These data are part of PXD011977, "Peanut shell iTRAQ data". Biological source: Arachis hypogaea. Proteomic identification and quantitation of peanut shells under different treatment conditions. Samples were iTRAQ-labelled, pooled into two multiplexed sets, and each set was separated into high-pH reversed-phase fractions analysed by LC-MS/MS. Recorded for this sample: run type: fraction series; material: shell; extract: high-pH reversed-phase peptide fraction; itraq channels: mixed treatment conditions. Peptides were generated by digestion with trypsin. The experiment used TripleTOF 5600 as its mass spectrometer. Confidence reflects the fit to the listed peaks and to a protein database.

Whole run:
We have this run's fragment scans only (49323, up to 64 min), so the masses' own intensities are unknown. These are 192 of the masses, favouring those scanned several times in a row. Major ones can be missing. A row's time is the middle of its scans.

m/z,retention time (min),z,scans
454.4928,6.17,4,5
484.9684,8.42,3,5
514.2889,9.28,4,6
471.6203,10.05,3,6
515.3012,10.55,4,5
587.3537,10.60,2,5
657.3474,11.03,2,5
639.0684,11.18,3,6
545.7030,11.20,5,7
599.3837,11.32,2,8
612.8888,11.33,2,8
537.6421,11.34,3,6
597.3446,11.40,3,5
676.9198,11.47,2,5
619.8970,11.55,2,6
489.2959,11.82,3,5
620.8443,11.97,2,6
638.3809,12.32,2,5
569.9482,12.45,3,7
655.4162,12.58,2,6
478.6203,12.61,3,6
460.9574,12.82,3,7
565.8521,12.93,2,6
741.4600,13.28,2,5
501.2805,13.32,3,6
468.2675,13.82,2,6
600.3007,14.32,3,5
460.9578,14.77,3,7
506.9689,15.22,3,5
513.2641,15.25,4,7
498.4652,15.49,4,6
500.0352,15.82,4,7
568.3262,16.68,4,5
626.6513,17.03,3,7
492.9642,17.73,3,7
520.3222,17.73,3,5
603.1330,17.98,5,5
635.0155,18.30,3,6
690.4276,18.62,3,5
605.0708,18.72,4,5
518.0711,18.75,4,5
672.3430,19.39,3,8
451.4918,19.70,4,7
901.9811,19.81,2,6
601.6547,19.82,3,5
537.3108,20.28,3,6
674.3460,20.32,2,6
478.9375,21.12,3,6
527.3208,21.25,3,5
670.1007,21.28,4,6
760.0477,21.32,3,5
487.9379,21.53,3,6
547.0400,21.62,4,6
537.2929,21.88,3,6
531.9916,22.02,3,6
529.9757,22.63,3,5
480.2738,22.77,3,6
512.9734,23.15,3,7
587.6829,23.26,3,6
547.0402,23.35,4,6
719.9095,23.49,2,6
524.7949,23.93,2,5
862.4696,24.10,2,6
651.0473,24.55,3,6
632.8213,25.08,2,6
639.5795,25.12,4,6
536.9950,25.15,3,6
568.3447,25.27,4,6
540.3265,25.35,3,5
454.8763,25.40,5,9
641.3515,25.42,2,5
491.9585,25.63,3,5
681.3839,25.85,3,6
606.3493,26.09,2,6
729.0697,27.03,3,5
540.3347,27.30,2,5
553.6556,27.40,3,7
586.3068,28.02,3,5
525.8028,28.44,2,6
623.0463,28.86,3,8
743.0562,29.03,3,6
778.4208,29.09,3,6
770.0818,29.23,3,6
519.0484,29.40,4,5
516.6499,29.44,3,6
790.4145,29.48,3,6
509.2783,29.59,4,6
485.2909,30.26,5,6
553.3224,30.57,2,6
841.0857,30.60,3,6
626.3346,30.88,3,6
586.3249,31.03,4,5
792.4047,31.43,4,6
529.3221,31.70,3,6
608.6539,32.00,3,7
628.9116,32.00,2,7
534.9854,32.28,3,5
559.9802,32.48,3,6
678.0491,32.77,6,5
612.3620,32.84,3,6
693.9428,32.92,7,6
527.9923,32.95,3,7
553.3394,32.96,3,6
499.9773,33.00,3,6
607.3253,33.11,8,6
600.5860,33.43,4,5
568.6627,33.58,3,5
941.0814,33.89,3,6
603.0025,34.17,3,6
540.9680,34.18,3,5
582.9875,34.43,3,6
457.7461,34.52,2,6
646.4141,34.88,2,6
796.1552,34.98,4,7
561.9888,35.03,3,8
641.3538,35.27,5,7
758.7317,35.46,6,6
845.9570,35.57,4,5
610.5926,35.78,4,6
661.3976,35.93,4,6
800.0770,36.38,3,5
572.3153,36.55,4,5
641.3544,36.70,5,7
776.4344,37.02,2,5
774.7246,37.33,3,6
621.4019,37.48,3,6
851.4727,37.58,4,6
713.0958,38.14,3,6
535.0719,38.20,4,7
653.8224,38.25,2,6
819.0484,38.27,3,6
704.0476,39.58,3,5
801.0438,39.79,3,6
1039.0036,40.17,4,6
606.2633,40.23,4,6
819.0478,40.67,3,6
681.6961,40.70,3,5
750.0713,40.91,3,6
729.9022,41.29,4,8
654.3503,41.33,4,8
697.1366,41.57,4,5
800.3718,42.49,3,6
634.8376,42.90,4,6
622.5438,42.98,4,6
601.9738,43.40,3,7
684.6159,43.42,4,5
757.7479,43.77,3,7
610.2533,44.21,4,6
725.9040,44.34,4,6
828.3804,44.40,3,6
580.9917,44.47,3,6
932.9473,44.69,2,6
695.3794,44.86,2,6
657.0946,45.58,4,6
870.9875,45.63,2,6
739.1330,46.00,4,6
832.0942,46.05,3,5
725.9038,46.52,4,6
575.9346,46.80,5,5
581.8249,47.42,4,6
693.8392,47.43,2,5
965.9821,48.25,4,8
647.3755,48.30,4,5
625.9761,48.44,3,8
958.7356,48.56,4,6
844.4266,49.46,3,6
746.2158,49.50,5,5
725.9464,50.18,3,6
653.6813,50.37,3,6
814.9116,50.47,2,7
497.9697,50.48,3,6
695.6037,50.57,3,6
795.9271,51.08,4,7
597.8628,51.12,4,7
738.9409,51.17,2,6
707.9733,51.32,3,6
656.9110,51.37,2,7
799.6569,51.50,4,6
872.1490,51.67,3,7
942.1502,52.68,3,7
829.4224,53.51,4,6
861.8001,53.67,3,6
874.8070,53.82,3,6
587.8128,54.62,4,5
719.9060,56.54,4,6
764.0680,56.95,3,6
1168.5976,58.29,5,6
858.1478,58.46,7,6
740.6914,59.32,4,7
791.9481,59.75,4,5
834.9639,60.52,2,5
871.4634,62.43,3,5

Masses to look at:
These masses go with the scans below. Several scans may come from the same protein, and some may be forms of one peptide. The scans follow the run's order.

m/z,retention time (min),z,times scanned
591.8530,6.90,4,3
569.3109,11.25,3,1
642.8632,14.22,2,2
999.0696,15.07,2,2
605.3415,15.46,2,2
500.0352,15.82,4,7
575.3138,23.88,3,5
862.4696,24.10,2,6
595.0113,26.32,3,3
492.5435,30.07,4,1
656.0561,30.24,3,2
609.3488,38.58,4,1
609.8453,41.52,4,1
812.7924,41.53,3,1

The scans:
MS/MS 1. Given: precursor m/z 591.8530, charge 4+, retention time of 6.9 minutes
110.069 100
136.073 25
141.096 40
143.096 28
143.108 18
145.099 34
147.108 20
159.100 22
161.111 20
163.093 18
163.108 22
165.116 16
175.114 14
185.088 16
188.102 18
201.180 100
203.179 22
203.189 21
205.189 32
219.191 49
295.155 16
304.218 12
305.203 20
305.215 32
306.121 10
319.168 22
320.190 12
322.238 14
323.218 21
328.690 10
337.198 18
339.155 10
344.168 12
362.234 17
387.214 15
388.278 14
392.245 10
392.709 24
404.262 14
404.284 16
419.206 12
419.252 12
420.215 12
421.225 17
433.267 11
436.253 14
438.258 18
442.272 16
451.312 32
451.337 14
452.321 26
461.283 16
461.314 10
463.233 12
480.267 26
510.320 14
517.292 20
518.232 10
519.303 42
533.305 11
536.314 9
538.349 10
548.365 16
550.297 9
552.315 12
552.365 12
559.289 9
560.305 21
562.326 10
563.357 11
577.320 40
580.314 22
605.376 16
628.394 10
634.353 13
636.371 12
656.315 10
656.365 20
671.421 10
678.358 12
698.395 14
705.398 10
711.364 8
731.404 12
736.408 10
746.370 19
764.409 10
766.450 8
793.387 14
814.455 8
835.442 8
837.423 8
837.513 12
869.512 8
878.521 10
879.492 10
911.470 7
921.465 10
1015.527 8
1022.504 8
Sequence: [+304.2054]-VDHQIK[+304.2054]PTASVEK[+304.2054] - 0.98
Annotated peaks: 110.069: H immonium, 305.215: whole tag, 328.690: b3++, 392.709: b4++, 404.284: b1+, 419.252: y5++, 451.312: y1+, 519.303: b2+, 656.365: b3+, 766.450: y4+, 837.513: y5+, 879.492: b5-H2O+

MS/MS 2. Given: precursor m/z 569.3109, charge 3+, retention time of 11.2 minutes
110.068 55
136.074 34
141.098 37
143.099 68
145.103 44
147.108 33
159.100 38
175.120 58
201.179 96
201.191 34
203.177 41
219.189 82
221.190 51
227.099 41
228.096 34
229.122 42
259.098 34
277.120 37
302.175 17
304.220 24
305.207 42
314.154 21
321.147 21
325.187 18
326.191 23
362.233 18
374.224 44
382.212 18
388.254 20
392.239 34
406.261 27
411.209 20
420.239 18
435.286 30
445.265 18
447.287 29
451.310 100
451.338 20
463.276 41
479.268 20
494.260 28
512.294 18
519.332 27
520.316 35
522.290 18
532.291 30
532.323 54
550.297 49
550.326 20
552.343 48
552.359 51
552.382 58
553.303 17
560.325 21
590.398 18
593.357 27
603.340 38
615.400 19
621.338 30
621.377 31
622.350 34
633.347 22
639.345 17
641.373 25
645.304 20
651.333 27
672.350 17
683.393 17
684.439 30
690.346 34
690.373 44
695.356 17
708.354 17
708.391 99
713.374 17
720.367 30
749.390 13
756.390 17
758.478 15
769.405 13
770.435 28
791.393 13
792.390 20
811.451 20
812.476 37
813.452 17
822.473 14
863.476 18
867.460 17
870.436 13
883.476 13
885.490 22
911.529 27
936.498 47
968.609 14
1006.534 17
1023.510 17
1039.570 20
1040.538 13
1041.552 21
Sequence: [+304.2054]-SASASLDSMTK[+304.2054] - 0.99
Annotated peaks: 305.207: whole tag, 392.239: b1+, 435.286: a2+, 445.265: b2-H2O+, 451.310: y1+, 463.276: b2+, 532.291: b3-H2O+, 550.297: b3+, 552.359: y2+, 603.340: b4-H2O+, 621.338: b4+, 683.393: y3+, 690.373: b5-H2O+, 708.391: b5+, 770.435: y4+, 867.460: y5-H2O+, 936.498: b7+, 1023.510: b8+

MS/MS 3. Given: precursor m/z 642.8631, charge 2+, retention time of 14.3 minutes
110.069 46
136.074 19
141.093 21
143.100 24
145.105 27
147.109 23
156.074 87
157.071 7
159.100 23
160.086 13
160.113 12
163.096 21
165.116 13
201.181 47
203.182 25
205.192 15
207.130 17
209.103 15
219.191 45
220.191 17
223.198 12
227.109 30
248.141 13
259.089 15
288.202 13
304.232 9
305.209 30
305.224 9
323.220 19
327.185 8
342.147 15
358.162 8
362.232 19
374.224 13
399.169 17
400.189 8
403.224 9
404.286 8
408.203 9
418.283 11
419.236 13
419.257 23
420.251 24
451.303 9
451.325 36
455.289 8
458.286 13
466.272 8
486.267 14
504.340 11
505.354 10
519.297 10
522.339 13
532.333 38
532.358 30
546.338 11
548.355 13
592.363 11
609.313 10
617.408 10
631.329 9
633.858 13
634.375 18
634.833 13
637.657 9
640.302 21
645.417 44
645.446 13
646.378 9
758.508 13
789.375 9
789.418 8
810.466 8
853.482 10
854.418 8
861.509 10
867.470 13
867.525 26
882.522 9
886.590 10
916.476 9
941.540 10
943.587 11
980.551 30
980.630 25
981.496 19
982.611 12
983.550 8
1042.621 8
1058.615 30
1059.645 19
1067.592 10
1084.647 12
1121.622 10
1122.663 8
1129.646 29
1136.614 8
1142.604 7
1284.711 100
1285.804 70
Sequence: [+304.2054]-NLILQGDAH - 0.99
Annotated peaks: 110.069: H immonium, 156.074: y1+, 209.103: y2-H2O+, 342.147: y3+, 399.169: y4+, 419.257: b1+, 504.340: a2+, 532.333: b2+, 633.858: p-H2O++, 640.302: y6+, 645.417: b3+, 758.508: b4+, 943.587: b6+, 1058.615: b7+, 1129.646: b8+

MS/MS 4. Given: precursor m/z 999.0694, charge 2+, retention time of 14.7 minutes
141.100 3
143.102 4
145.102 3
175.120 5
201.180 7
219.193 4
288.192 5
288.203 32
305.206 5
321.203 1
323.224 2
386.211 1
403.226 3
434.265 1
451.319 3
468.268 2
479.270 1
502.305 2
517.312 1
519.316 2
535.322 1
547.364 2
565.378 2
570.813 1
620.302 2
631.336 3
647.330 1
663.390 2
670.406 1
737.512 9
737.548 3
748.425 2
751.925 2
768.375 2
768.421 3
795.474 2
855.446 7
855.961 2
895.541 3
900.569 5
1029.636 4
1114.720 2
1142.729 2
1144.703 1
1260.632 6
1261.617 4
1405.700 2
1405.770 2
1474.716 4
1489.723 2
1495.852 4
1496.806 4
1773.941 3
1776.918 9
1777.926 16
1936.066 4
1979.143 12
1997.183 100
Sequence: [+304.2054]-K[+304.2054]YELSHEVDLR - 0.99
Annotated peaks: 175.120: y1+, 288.203: y2+, 386.211: y3-NH3+, 403.226: y3+, 502.305: y4+, 631.336: y5+, 737.512: b1+, 748.425: b7++, 855.446: y7+, 900.569: b2+, 1029.636: b3+, 1260.632: y10+, 1495.852: b7+

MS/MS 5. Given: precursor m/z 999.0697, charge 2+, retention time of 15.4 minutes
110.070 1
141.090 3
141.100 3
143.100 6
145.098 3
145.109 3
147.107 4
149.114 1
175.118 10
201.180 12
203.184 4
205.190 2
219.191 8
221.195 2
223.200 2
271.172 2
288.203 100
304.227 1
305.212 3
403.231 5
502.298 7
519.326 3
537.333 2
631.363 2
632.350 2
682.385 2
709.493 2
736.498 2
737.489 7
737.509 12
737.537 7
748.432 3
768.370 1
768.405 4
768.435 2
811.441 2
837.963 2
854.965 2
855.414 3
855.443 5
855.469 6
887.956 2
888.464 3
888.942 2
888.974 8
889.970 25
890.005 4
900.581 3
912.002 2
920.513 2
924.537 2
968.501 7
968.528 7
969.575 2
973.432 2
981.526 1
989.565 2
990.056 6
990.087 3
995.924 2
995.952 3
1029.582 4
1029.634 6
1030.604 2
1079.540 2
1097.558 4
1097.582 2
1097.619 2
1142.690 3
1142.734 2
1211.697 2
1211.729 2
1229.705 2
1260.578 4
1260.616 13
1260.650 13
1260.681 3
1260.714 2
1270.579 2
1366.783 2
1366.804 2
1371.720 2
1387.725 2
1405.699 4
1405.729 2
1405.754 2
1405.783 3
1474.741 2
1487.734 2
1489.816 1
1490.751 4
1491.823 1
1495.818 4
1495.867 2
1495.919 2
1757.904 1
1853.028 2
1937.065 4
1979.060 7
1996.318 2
The same precursor as scan 4. Shared peaks include that scan's b3+, b7++, y1+, y2+, y3+, y4+, y7+ and y10+.
Sequence: [+304.2054]-K[+304.2054]YELSHEVDLR - 0.99
Annotated peaks: 110.070: H immonium, 175.118: y1+, 271.172: y2-NH3+, 288.203: y2+, 305.212: whole tag, 403.231: y3+, 502.298: y4+, 737.509: b1+, 748.432: b7++, 768.405: y6+, 855.443: y7+, 855.469: b9++, 900.581: b2+, 912.002: b10++, 968.528: y8+, 990.056: p-H2O++, 1029.634: b3+, 1079.540: y9-H2O+, 1097.558: y9+, 1142.690: b4+, 1211.729: b5-H2O+, 1260.616: y10+, 1366.804: b6+, 1495.818: b7+

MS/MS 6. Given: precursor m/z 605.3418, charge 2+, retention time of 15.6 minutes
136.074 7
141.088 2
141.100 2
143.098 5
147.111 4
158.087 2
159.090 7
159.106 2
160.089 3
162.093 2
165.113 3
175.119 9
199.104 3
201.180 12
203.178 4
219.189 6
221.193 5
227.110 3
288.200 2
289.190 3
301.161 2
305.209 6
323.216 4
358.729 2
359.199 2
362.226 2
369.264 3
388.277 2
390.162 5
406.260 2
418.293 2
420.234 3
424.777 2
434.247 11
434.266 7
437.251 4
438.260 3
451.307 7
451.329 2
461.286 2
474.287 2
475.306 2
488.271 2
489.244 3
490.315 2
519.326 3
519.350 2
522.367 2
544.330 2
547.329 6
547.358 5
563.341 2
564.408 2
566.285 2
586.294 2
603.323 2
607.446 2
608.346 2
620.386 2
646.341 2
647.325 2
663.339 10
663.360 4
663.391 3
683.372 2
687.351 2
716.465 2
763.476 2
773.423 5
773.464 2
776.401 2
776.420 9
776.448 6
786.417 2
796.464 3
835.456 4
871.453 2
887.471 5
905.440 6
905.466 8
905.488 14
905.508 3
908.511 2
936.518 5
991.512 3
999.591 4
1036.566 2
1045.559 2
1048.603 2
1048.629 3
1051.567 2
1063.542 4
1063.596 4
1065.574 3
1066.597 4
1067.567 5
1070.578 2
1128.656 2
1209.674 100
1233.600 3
Sequence: [+304.2054]-ELPEYVR - 0.90
Annotated peaks: 136.074: Y immonium, 158.087: y1-NH3+, 175.119: y1+, 305.209: whole tag, 406.260: a1+, 434.247: b1+, 437.251: y3+, 519.350: a2+, 547.329: b2+, 566.285: y4+, 663.339: y5+, 773.423: b4+, 776.420: y6+

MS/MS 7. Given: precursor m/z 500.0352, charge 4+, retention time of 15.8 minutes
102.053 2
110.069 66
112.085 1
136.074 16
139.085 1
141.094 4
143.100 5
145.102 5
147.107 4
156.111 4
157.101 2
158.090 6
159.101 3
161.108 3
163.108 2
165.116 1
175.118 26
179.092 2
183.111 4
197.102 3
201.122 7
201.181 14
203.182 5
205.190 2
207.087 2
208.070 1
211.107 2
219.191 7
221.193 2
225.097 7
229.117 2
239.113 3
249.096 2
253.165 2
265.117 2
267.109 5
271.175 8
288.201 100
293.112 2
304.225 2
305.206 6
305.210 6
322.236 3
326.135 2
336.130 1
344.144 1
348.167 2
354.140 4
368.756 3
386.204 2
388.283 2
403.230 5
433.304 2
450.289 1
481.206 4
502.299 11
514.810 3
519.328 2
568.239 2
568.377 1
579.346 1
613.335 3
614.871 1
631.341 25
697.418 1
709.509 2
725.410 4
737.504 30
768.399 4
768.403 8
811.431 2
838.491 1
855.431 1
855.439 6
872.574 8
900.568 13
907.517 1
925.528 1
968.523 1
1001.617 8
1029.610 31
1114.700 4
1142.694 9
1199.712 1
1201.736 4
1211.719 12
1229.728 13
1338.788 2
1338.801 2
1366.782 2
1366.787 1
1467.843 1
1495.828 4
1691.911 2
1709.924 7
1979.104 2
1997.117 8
Same neutral mass as scan 4, in a different charge state. Shared peaks include scan 4's b2+, b7+, y1+, y2+, y3+, y4+, y5+ and y7+.
Sequence: [+304.2054]-K[+304.2054]YELSHEVDLR - 0.99
Annotated peaks: 102.053: E immonium, 110.069: H immonium, 112.085: R-NH3 immonium, 136.074: Y immonium, 158.090: y1-NH3+, 175.118: y1+, 183.111: internal-LS-H2O, 197.102: internal-SH-CO, 201.122: internal-LS, 207.087: internal-SH-H2O, 211.107: internal-EV-H2O, 225.097: internal-SH, 229.117: internal-EV, 239.113: internal-HE-CO, 249.096: internal-HE-H2O, 265.117: internal-YE-CO, 267.109: internal-HE, 271.175: y2-NH3+, 288.201: y2+, 293.112: internal-YE, 305.210: whole tag, 326.135: internal-EVD-H2O, 336.130: internal-SHE-H2O, 344.144: internal-EVD, 354.140: internal-SHE, 386.204: y3-NH3+, 403.230: y3+, 502.299: y4+, 613.335: y5-H2O+, 631.341: y5+, 709.509: a1+, 737.504: b1+, 768.399: y6+, 855.431: y7+, 872.574: a2+, 900.568: b2+, 968.523: y8+, 1001.617: a3+, 1029.610: b3+, 1114.700: a4+, 1142.694: b4+, 1201.736: a5+, 1211.719: b5-H2O+, 1229.728: b5+, 1338.788: a6+, 1366.787: b6+, 1467.843: a7+, 1495.828: b7+, 1691.911: b9-H2O+, 1709.924: b9+, 1997.117: p+

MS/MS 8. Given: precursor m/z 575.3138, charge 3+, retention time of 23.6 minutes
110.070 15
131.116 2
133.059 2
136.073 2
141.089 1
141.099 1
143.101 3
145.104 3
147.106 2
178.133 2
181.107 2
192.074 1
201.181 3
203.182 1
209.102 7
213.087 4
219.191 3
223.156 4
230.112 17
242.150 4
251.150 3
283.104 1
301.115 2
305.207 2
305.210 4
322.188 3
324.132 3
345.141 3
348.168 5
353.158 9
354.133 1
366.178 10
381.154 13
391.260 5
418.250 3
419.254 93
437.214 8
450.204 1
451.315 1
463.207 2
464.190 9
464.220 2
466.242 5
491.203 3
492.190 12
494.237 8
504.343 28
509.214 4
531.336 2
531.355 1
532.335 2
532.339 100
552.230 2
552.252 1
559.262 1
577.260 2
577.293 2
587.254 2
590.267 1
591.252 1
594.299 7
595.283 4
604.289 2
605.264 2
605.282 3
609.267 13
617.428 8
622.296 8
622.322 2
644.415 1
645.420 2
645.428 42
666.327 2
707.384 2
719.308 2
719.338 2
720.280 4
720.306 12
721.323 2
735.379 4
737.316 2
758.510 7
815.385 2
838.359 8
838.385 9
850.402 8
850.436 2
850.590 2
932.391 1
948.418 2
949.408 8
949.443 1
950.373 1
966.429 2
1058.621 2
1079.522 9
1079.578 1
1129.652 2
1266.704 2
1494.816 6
Against scan 3, the neutral mass is about 439.21 Da heavier. Recurring here: that scan's b1+, b2+, b3+, b4+, b7+ and b8+. Shifted by that mass: scan 3's y1+ to 595.283 (y5+ here), y4+ to 838.359 (y8+ here), y6+ to 1079.522 (y10+ here).
Sequence: [+304.2054]-NLILQGDAHIDPN - 0.99
Annotated peaks: 110.070: H immonium, 133.059: y1+, 181.107: internal-AH-CO, 209.102: internal-AH, 213.087: y2-NH3+, 223.156: internal-HI-CO, 230.112: y2+, 242.150: internal-LQ, 251.150: internal-HI, 301.115: internal-QGD, 305.210: whole tag, 322.188: internal-AHI, 324.132: internal-DAH, 345.141: y3+, 366.178: internal-HID, 381.154: internal-GDAH, 391.260: a1+, 419.254: b1+, 437.214: internal-DAHI, 504.343: a2+, 532.339: b2+, 595.283: y5+, 617.428: a3+, 645.420: b3+, 666.327: y6+, 758.510: b4+, 838.359: y8+, 948.418: y9-H2O+, 949.408: y9-NH3+, 966.429: y9+, 1058.621: b7+, 1079.522: y10+, 1129.652: b8+, 1266.704: b9+, 1494.816: b11+

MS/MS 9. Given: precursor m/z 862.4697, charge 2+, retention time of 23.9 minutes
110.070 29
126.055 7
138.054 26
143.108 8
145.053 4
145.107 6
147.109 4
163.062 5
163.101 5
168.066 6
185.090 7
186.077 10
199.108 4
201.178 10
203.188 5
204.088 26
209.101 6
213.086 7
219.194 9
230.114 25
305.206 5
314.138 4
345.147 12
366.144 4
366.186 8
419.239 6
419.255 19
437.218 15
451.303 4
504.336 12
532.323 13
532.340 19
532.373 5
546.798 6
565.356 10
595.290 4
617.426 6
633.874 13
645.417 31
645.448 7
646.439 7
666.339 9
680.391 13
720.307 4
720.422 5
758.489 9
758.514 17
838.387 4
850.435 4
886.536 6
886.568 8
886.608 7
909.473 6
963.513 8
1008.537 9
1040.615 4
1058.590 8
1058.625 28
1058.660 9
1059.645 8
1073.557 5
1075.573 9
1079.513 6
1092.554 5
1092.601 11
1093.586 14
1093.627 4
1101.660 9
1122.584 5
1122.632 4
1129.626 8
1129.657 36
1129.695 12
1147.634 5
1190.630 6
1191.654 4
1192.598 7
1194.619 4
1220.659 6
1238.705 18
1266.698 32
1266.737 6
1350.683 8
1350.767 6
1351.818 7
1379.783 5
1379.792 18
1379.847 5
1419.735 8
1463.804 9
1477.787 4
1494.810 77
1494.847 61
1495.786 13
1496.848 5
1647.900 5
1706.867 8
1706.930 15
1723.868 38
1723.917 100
The same neutral mass as scan 8, at another charge and at about the same time. The peaks in common include scan 8's b7+, b8+, b9+, b11+, y2+, y3+, y5+ and y10+.
Sequence: [+304.2054]-NLILQGDAHIDPN - 0.99
Annotated peaks: 110.070: H immonium, 213.086: y2-NH3+, 230.114: y2+, 345.147: y3+, 419.255: b1+, 437.218: internal-DAHI, 504.336: a2+, 532.340: b2+, 595.290: y5+, 617.426: a3+, 645.417: b3+, 758.514: b4+, 886.568: b5+, 1040.615: b7-H2O+, 1058.625: b7+, 1079.513: y10+, 1101.660: a8+, 1129.657: b8+, 1192.598: y11+, 1266.698: b9+, 1379.792: b10+, 1477.787: b11-NH3+, 1494.810: b11+

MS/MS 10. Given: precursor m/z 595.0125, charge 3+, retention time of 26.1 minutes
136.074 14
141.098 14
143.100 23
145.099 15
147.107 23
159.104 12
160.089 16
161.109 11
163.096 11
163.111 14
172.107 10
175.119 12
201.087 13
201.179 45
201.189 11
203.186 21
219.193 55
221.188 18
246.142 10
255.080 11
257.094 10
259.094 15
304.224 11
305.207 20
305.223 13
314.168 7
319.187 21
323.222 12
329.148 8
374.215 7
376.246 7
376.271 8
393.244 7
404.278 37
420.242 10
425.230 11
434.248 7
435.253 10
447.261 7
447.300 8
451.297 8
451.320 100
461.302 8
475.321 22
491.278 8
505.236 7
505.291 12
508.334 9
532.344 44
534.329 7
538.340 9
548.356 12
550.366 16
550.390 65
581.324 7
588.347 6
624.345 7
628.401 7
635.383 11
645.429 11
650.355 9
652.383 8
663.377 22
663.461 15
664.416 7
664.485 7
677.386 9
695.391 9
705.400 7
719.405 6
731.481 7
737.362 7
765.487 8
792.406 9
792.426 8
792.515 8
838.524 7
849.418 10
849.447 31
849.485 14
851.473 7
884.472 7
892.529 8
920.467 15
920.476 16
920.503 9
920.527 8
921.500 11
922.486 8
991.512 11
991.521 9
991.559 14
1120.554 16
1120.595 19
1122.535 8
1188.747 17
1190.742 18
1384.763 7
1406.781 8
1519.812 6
Sequence: [+304.2054]-VAGMEGAAEIVK[+304.2054] - 0.99
Annotated peaks: 329.148: internal-EGAA, 404.278: b1+, 451.320: y1+, 475.321: b2+, 532.344: b3+, 550.390: y2+, 635.383: a4+, 663.377: b4+, 663.461: y3+, 792.426: b5+, 792.515: y4+, 849.447: b6+, 920.476: b7+, 991.521: b8+, 1120.554: b9+

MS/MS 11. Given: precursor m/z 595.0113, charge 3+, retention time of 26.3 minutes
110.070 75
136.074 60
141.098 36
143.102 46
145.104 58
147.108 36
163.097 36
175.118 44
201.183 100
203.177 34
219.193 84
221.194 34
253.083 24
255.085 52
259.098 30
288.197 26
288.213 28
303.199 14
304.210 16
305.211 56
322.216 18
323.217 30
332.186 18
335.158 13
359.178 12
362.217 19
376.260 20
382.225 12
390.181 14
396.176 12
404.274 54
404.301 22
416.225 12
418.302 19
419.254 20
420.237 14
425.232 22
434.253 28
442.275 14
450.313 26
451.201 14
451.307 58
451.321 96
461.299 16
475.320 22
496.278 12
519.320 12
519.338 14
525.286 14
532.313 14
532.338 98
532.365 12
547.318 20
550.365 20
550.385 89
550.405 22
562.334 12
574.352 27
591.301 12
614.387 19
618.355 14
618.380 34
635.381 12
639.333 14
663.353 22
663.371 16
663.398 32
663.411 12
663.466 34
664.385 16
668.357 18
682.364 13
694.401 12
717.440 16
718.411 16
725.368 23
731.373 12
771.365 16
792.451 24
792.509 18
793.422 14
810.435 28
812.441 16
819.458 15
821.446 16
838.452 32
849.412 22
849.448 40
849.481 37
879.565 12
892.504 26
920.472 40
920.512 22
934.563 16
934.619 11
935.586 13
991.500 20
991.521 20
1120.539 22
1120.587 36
Same precursor as scan 10 and at about the same time. The peaks in common include scan 10's b4+, b6+, b7+, b8+, y1+, y2+, y3+ and y4+.
Sequence: [+304.2054]-VAGMEGAAEIVK[+304.2054] - 0.99
Annotated peaks: 305.211: whole tag, 404.274: b1+, 451.321: y1+, 475.320: b2+, 532.338: b3+, 550.385: y2+, 635.381: a4+, 663.371: b4+, 663.466: y3+, 792.509: y4+, 821.446: a6+, 849.448: b6+, 920.472: b7+, 991.521: b8+

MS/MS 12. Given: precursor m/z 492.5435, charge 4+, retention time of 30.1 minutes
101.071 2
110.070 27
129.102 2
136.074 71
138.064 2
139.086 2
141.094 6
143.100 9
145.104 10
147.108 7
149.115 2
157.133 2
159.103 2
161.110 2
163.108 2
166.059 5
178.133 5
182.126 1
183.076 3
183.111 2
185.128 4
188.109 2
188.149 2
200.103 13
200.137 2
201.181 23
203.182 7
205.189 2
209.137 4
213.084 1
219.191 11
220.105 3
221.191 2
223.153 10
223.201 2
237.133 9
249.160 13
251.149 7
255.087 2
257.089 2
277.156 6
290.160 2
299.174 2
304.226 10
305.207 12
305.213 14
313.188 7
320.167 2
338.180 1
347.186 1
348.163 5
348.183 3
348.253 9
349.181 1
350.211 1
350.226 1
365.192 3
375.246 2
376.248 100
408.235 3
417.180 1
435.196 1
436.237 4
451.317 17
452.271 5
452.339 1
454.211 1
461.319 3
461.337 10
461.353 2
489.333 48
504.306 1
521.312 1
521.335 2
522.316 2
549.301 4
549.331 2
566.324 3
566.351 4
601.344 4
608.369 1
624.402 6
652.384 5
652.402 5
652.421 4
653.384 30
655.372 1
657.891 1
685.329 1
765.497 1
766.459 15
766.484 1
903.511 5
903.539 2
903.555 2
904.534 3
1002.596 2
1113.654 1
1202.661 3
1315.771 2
Sequence: [+304.2054]-ALYLAQVHLSDK[+304.2054] isolated at M+1 - 0.60; [+304.2054]-ALYLAQ[+0.9840]VHLSDK[+304.2054] - 0.30
Annotated peaks under the best match: 101.071: Q immonium, 110.070: H immonium, 136.074: Y immonium, 157.133: internal-LA-CO, 185.128: internal-LA, 200.103: internal-AQ, 223.153: internal-HL-CO, 237.133: internal-VH, 249.160: internal-LY-CO, 251.149: internal-HL, 277.156: internal-LY, 299.174: internal-AQV, 305.213: whole tag, 313.188: internal-LAQ, 338.180: internal-HLS, 348.253: a1+, 365.192: internal-QVH, 376.248: b1+, 451.317: y1+, 452.271: y5++, 461.337: a2+, 489.333: b2+, 566.351: y2+, 601.344: y8++, 624.402: a3+, 652.402: b3+, 653.384: y3+, 657.891: y9++, 766.459: y4+, 903.511: y5+, 1002.596: y6+

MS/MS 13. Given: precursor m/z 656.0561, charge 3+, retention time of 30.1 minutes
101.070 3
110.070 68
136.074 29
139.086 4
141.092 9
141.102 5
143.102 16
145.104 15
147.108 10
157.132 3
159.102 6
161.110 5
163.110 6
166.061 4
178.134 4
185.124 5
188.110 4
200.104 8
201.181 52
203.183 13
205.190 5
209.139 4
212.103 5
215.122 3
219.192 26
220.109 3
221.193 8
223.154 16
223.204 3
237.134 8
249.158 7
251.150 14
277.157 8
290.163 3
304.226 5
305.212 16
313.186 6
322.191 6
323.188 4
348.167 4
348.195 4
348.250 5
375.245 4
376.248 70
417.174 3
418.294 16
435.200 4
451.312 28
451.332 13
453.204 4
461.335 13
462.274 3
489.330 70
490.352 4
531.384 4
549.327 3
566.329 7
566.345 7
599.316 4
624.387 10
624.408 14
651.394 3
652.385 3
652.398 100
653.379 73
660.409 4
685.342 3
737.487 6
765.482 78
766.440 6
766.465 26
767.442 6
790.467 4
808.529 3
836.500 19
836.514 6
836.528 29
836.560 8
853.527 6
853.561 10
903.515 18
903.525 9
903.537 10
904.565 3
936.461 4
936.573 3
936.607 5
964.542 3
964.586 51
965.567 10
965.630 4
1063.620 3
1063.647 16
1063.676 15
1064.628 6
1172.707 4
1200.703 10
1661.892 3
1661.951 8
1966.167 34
Sequence: [+304.2054]-ALYLAQVHLSDK[+304.2054] - 0.99
Annotated peaks: 101.070: Q immonium, 110.070: H immonium, 136.074: Y immonium, 200.104: internal-AQ, 209.139: internal-VH-CO, 223.154: internal-HL-CO, 237.134: internal-VH, 249.158: internal-LY-CO, 251.150: internal-HL, 277.157: internal-LY, 305.212: whole tag, 313.186: internal-LAQ, 348.195: internal-YLA, 348.250: a1+, 376.248: b1+, 451.312: y1+, 461.335: a2+, 489.330: b2+, 549.327: y2-NH3+, 566.345: y2+, 624.408: a3+, 652.398: b3+, 653.379: y3+, 737.487: a4+, 765.482: b4+, 766.465: y4+, 808.529: a5+, 836.514: b5+, 903.525: y5+, 964.586: b6+, 1063.647: b7+, 1172.707: a8+, 1200.703: b8+, 1966.167: p+

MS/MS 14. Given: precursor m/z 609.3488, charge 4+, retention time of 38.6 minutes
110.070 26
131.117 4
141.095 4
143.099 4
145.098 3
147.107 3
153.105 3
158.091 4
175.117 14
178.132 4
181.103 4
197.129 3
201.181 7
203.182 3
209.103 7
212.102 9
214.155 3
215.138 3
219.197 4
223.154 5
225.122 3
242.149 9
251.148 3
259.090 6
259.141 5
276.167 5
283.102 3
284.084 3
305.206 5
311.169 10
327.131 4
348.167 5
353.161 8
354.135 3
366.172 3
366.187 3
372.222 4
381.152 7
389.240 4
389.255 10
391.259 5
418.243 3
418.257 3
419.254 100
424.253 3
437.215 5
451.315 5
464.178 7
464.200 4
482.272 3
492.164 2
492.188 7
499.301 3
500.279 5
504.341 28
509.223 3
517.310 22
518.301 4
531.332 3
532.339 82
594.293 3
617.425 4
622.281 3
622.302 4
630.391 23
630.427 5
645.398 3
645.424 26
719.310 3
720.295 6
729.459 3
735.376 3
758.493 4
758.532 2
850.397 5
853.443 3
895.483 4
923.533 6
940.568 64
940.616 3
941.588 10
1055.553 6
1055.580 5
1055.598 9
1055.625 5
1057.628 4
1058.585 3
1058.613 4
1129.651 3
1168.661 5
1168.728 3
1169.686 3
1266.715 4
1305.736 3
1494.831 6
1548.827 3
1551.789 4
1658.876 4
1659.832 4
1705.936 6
Relative to scan 9, the neutral mass is about 710.44 Da heavier. Recurring here: scan 9's b1+, b2+, b3+, b7+, b8+, b9+ and b11+. Shifted by that mass: that scan's y2+ to 940.568 (y8+ here), y3+ to 1055.580 (y9+ here), y5+ to 1305.736 (y11+ here).
Sequence: [+304.2054]-NLILQGDAHIDPNVLQLTR - 0.99
Annotated peaks: 110.070: H immonium, 158.091: y1-NH3+, 175.117: y1+, 197.129: internal-LT-H2O, 209.103: internal-AH, 212.102: internal-PN, 214.155: internal-LQ-CO, 215.138: internal-LT, 223.154: internal-HI-CO, 242.149: internal-LQ, 251.148: internal-HI, 259.141: y2-NH3+, 276.167: y2+, 311.169: internal-PNV, 327.131: internal-DPN, 372.222: y3-NH3+, 381.152: internal-GDAH, 389.255: y3+, 391.259: a1+, 419.254: b1+, 424.253: internal-PNVL, 437.215: internal-DAHI, 499.301: y4-H2O+, 500.279: y4-NH3+, 504.341: a2+, 517.310: y4+, 532.339: b2+, 617.425: a3+, 630.391: y5+, 645.424: b3+, 729.459: y6+, 758.493: b4+, 895.483: y16++, 923.533: y8-NH3+, 940.568: y8+, 1055.580: y9+, 1058.613: b7+, 1129.651: b8+, 1168.661: y10+, 1266.715: b9+, 1305.736: y11+, 1494.831: b11+, 1548.827: y14+, 1658.876: y15-H2O+, 1659.832: y15-NH3+, 1705.936: b13+

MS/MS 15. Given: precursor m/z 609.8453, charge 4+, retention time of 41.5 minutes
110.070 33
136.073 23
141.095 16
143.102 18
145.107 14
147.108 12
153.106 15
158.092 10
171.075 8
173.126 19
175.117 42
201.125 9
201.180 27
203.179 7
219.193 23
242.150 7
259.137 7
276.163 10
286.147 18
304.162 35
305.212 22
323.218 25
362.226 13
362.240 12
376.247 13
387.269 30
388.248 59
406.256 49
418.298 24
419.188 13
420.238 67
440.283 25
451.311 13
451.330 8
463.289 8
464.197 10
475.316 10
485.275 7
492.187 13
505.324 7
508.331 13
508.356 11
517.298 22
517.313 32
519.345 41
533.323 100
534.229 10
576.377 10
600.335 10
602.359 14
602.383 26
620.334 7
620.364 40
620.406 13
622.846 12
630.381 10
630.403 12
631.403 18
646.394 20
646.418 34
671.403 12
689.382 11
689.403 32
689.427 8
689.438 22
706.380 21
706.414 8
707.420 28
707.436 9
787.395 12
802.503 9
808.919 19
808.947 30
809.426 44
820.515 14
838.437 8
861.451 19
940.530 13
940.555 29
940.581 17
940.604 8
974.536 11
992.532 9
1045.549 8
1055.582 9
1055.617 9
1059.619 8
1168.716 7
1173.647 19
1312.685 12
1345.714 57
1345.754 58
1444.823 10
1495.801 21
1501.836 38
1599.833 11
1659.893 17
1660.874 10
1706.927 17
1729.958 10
Sequence: [+304.2054]-N[+0.9840]LILQGDAHIDPNVLQLTR isolated at M+1 - 0.90
Annotated peaks: 110.070: H immonium, 158.092: y1-NH3+, 175.117: y1+, 259.137: y2-NH3+, 276.163: y2+, 305.212: whole tag, 420.238: b1+, 505.324: a2+, 517.313: y4+, 533.323: b2+, 630.403: y5+, 631.403: y5+ 13C, 646.418: b3+, 940.555: y8+, 1055.582: y9+, 1059.619: b7+, 1495.801: b11+, 1706.927: b13+

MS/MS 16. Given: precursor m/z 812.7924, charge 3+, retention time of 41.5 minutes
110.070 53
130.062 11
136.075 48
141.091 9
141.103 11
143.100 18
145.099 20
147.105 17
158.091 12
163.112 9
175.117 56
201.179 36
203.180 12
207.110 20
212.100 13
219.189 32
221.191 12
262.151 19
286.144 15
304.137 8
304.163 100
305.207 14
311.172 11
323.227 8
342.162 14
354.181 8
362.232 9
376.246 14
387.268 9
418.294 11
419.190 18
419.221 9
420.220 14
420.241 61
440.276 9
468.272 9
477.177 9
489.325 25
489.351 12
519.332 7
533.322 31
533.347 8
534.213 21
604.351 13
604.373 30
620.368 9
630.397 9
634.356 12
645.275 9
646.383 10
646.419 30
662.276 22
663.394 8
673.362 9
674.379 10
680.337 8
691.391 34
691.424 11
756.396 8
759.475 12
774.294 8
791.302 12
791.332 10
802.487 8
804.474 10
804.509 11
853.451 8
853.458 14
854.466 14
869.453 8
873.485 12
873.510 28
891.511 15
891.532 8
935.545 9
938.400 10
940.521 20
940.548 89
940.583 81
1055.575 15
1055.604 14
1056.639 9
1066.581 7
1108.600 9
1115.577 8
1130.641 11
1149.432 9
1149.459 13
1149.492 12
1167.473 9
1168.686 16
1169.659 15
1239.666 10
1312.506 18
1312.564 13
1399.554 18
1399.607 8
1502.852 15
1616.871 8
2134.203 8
Sequence: [+304.2054]-N[+0.9840]LILQGDAHIDPNVLQLTR isolated at M+1 - 0.50
Annotated peaks: 110.070: H immonium, 158.091: y1-NH3+, 175.117: y1+, 311.172: internal-PNV, 420.241: b1+, 533.322: b2+, 630.397: y5+, 634.356: b9++, 646.419: b3+, 940.548: y8+, 1055.575: y9+, 1130.641: b8+, 1168.686: y10+

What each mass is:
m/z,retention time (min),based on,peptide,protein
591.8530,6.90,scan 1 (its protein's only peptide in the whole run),[+304.2054]-VDHQIK[+304.2054]PTASVEK[+304.2054],RNA polymerase II subunit B1 CTD phosphatase RPAP2 homolog (A0A445E7K8) (rests on one peptide)
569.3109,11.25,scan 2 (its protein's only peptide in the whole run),[+304.2054]-SASASLDSMTK[+304.2054],WEB family protein (A0A445D6Z3) (rests on one peptide)
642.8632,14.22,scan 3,[+304.2054]-NLILQGDAH,Legume lectin domain-containing protein (A0A445BCT0)
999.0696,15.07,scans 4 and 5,[+304.2054]-K[+304.2054]YELSHEVDLR,a variant or close relative of Legume lectin domain-containing protein (A0A445BCT0)
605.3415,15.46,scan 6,[+304.2054]-ELPEYVR,a variant or close relative of Legume lectin domain-containing protein (A0A445BCT0)
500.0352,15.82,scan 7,[+304.2054]-K[+304.2054]YELSHEVDLR,a variant or close relative of Legume lectin domain-containing protein (A0A445BCT0)
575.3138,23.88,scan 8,[+304.2054]-NLILQGDAHIDPN,Legume lectin domain-containing protein (A0A445BCT0)
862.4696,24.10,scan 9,[+304.2054]-NLILQGDAHIDPN,Legume lectin domain-containing protein (A0A445BCT0)
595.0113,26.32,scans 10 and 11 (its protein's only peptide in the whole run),[+304.2054]-VAGMEGAAEIVK[+304.2054],"Insulin-degrading enzyme-like 1, peroxisomal (A0A445CLI7) (rests on one peptide)"
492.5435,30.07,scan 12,[+304.2054]-ALYLAQVHLSDK[+304.2054] isolated at M+1 (uncertain),Legume lectin domain-containing protein (A0A445BCT0)
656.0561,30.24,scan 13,[+304.2054]-ALYLAQVHLSDK[+304.2054],Legume lectin domain-containing protein (A0A445BCT0)
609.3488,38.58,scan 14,[+304.2054]-NLILQGDAHIDPNVLQLTR,Legume lectin domain-containing protein (A0A445BCT0)
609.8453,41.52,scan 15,[+304.2054]-N[+0.9840]LILQGDAHIDPNVLQLTR isolated at M+1,Legume lectin domain-containing protein (A0A445BCT0)
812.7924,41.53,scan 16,[+304.2054]-N[+0.9840]LILQGDAHIDPNVLQLTR isolated at M+1 (uncertain),"Legume lectin domain-containing protein (A0A445BCT0), if the peptide is right"

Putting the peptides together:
- Scans 3, 4, 5, 6, 7, 8, 9, 12, 13, 14 and 15: 6 peptides of Legume lectin domain-containing protein (Ahy_A09g041451, A0A445BCT0) or of its close relatives. Scan 16 may belong here too.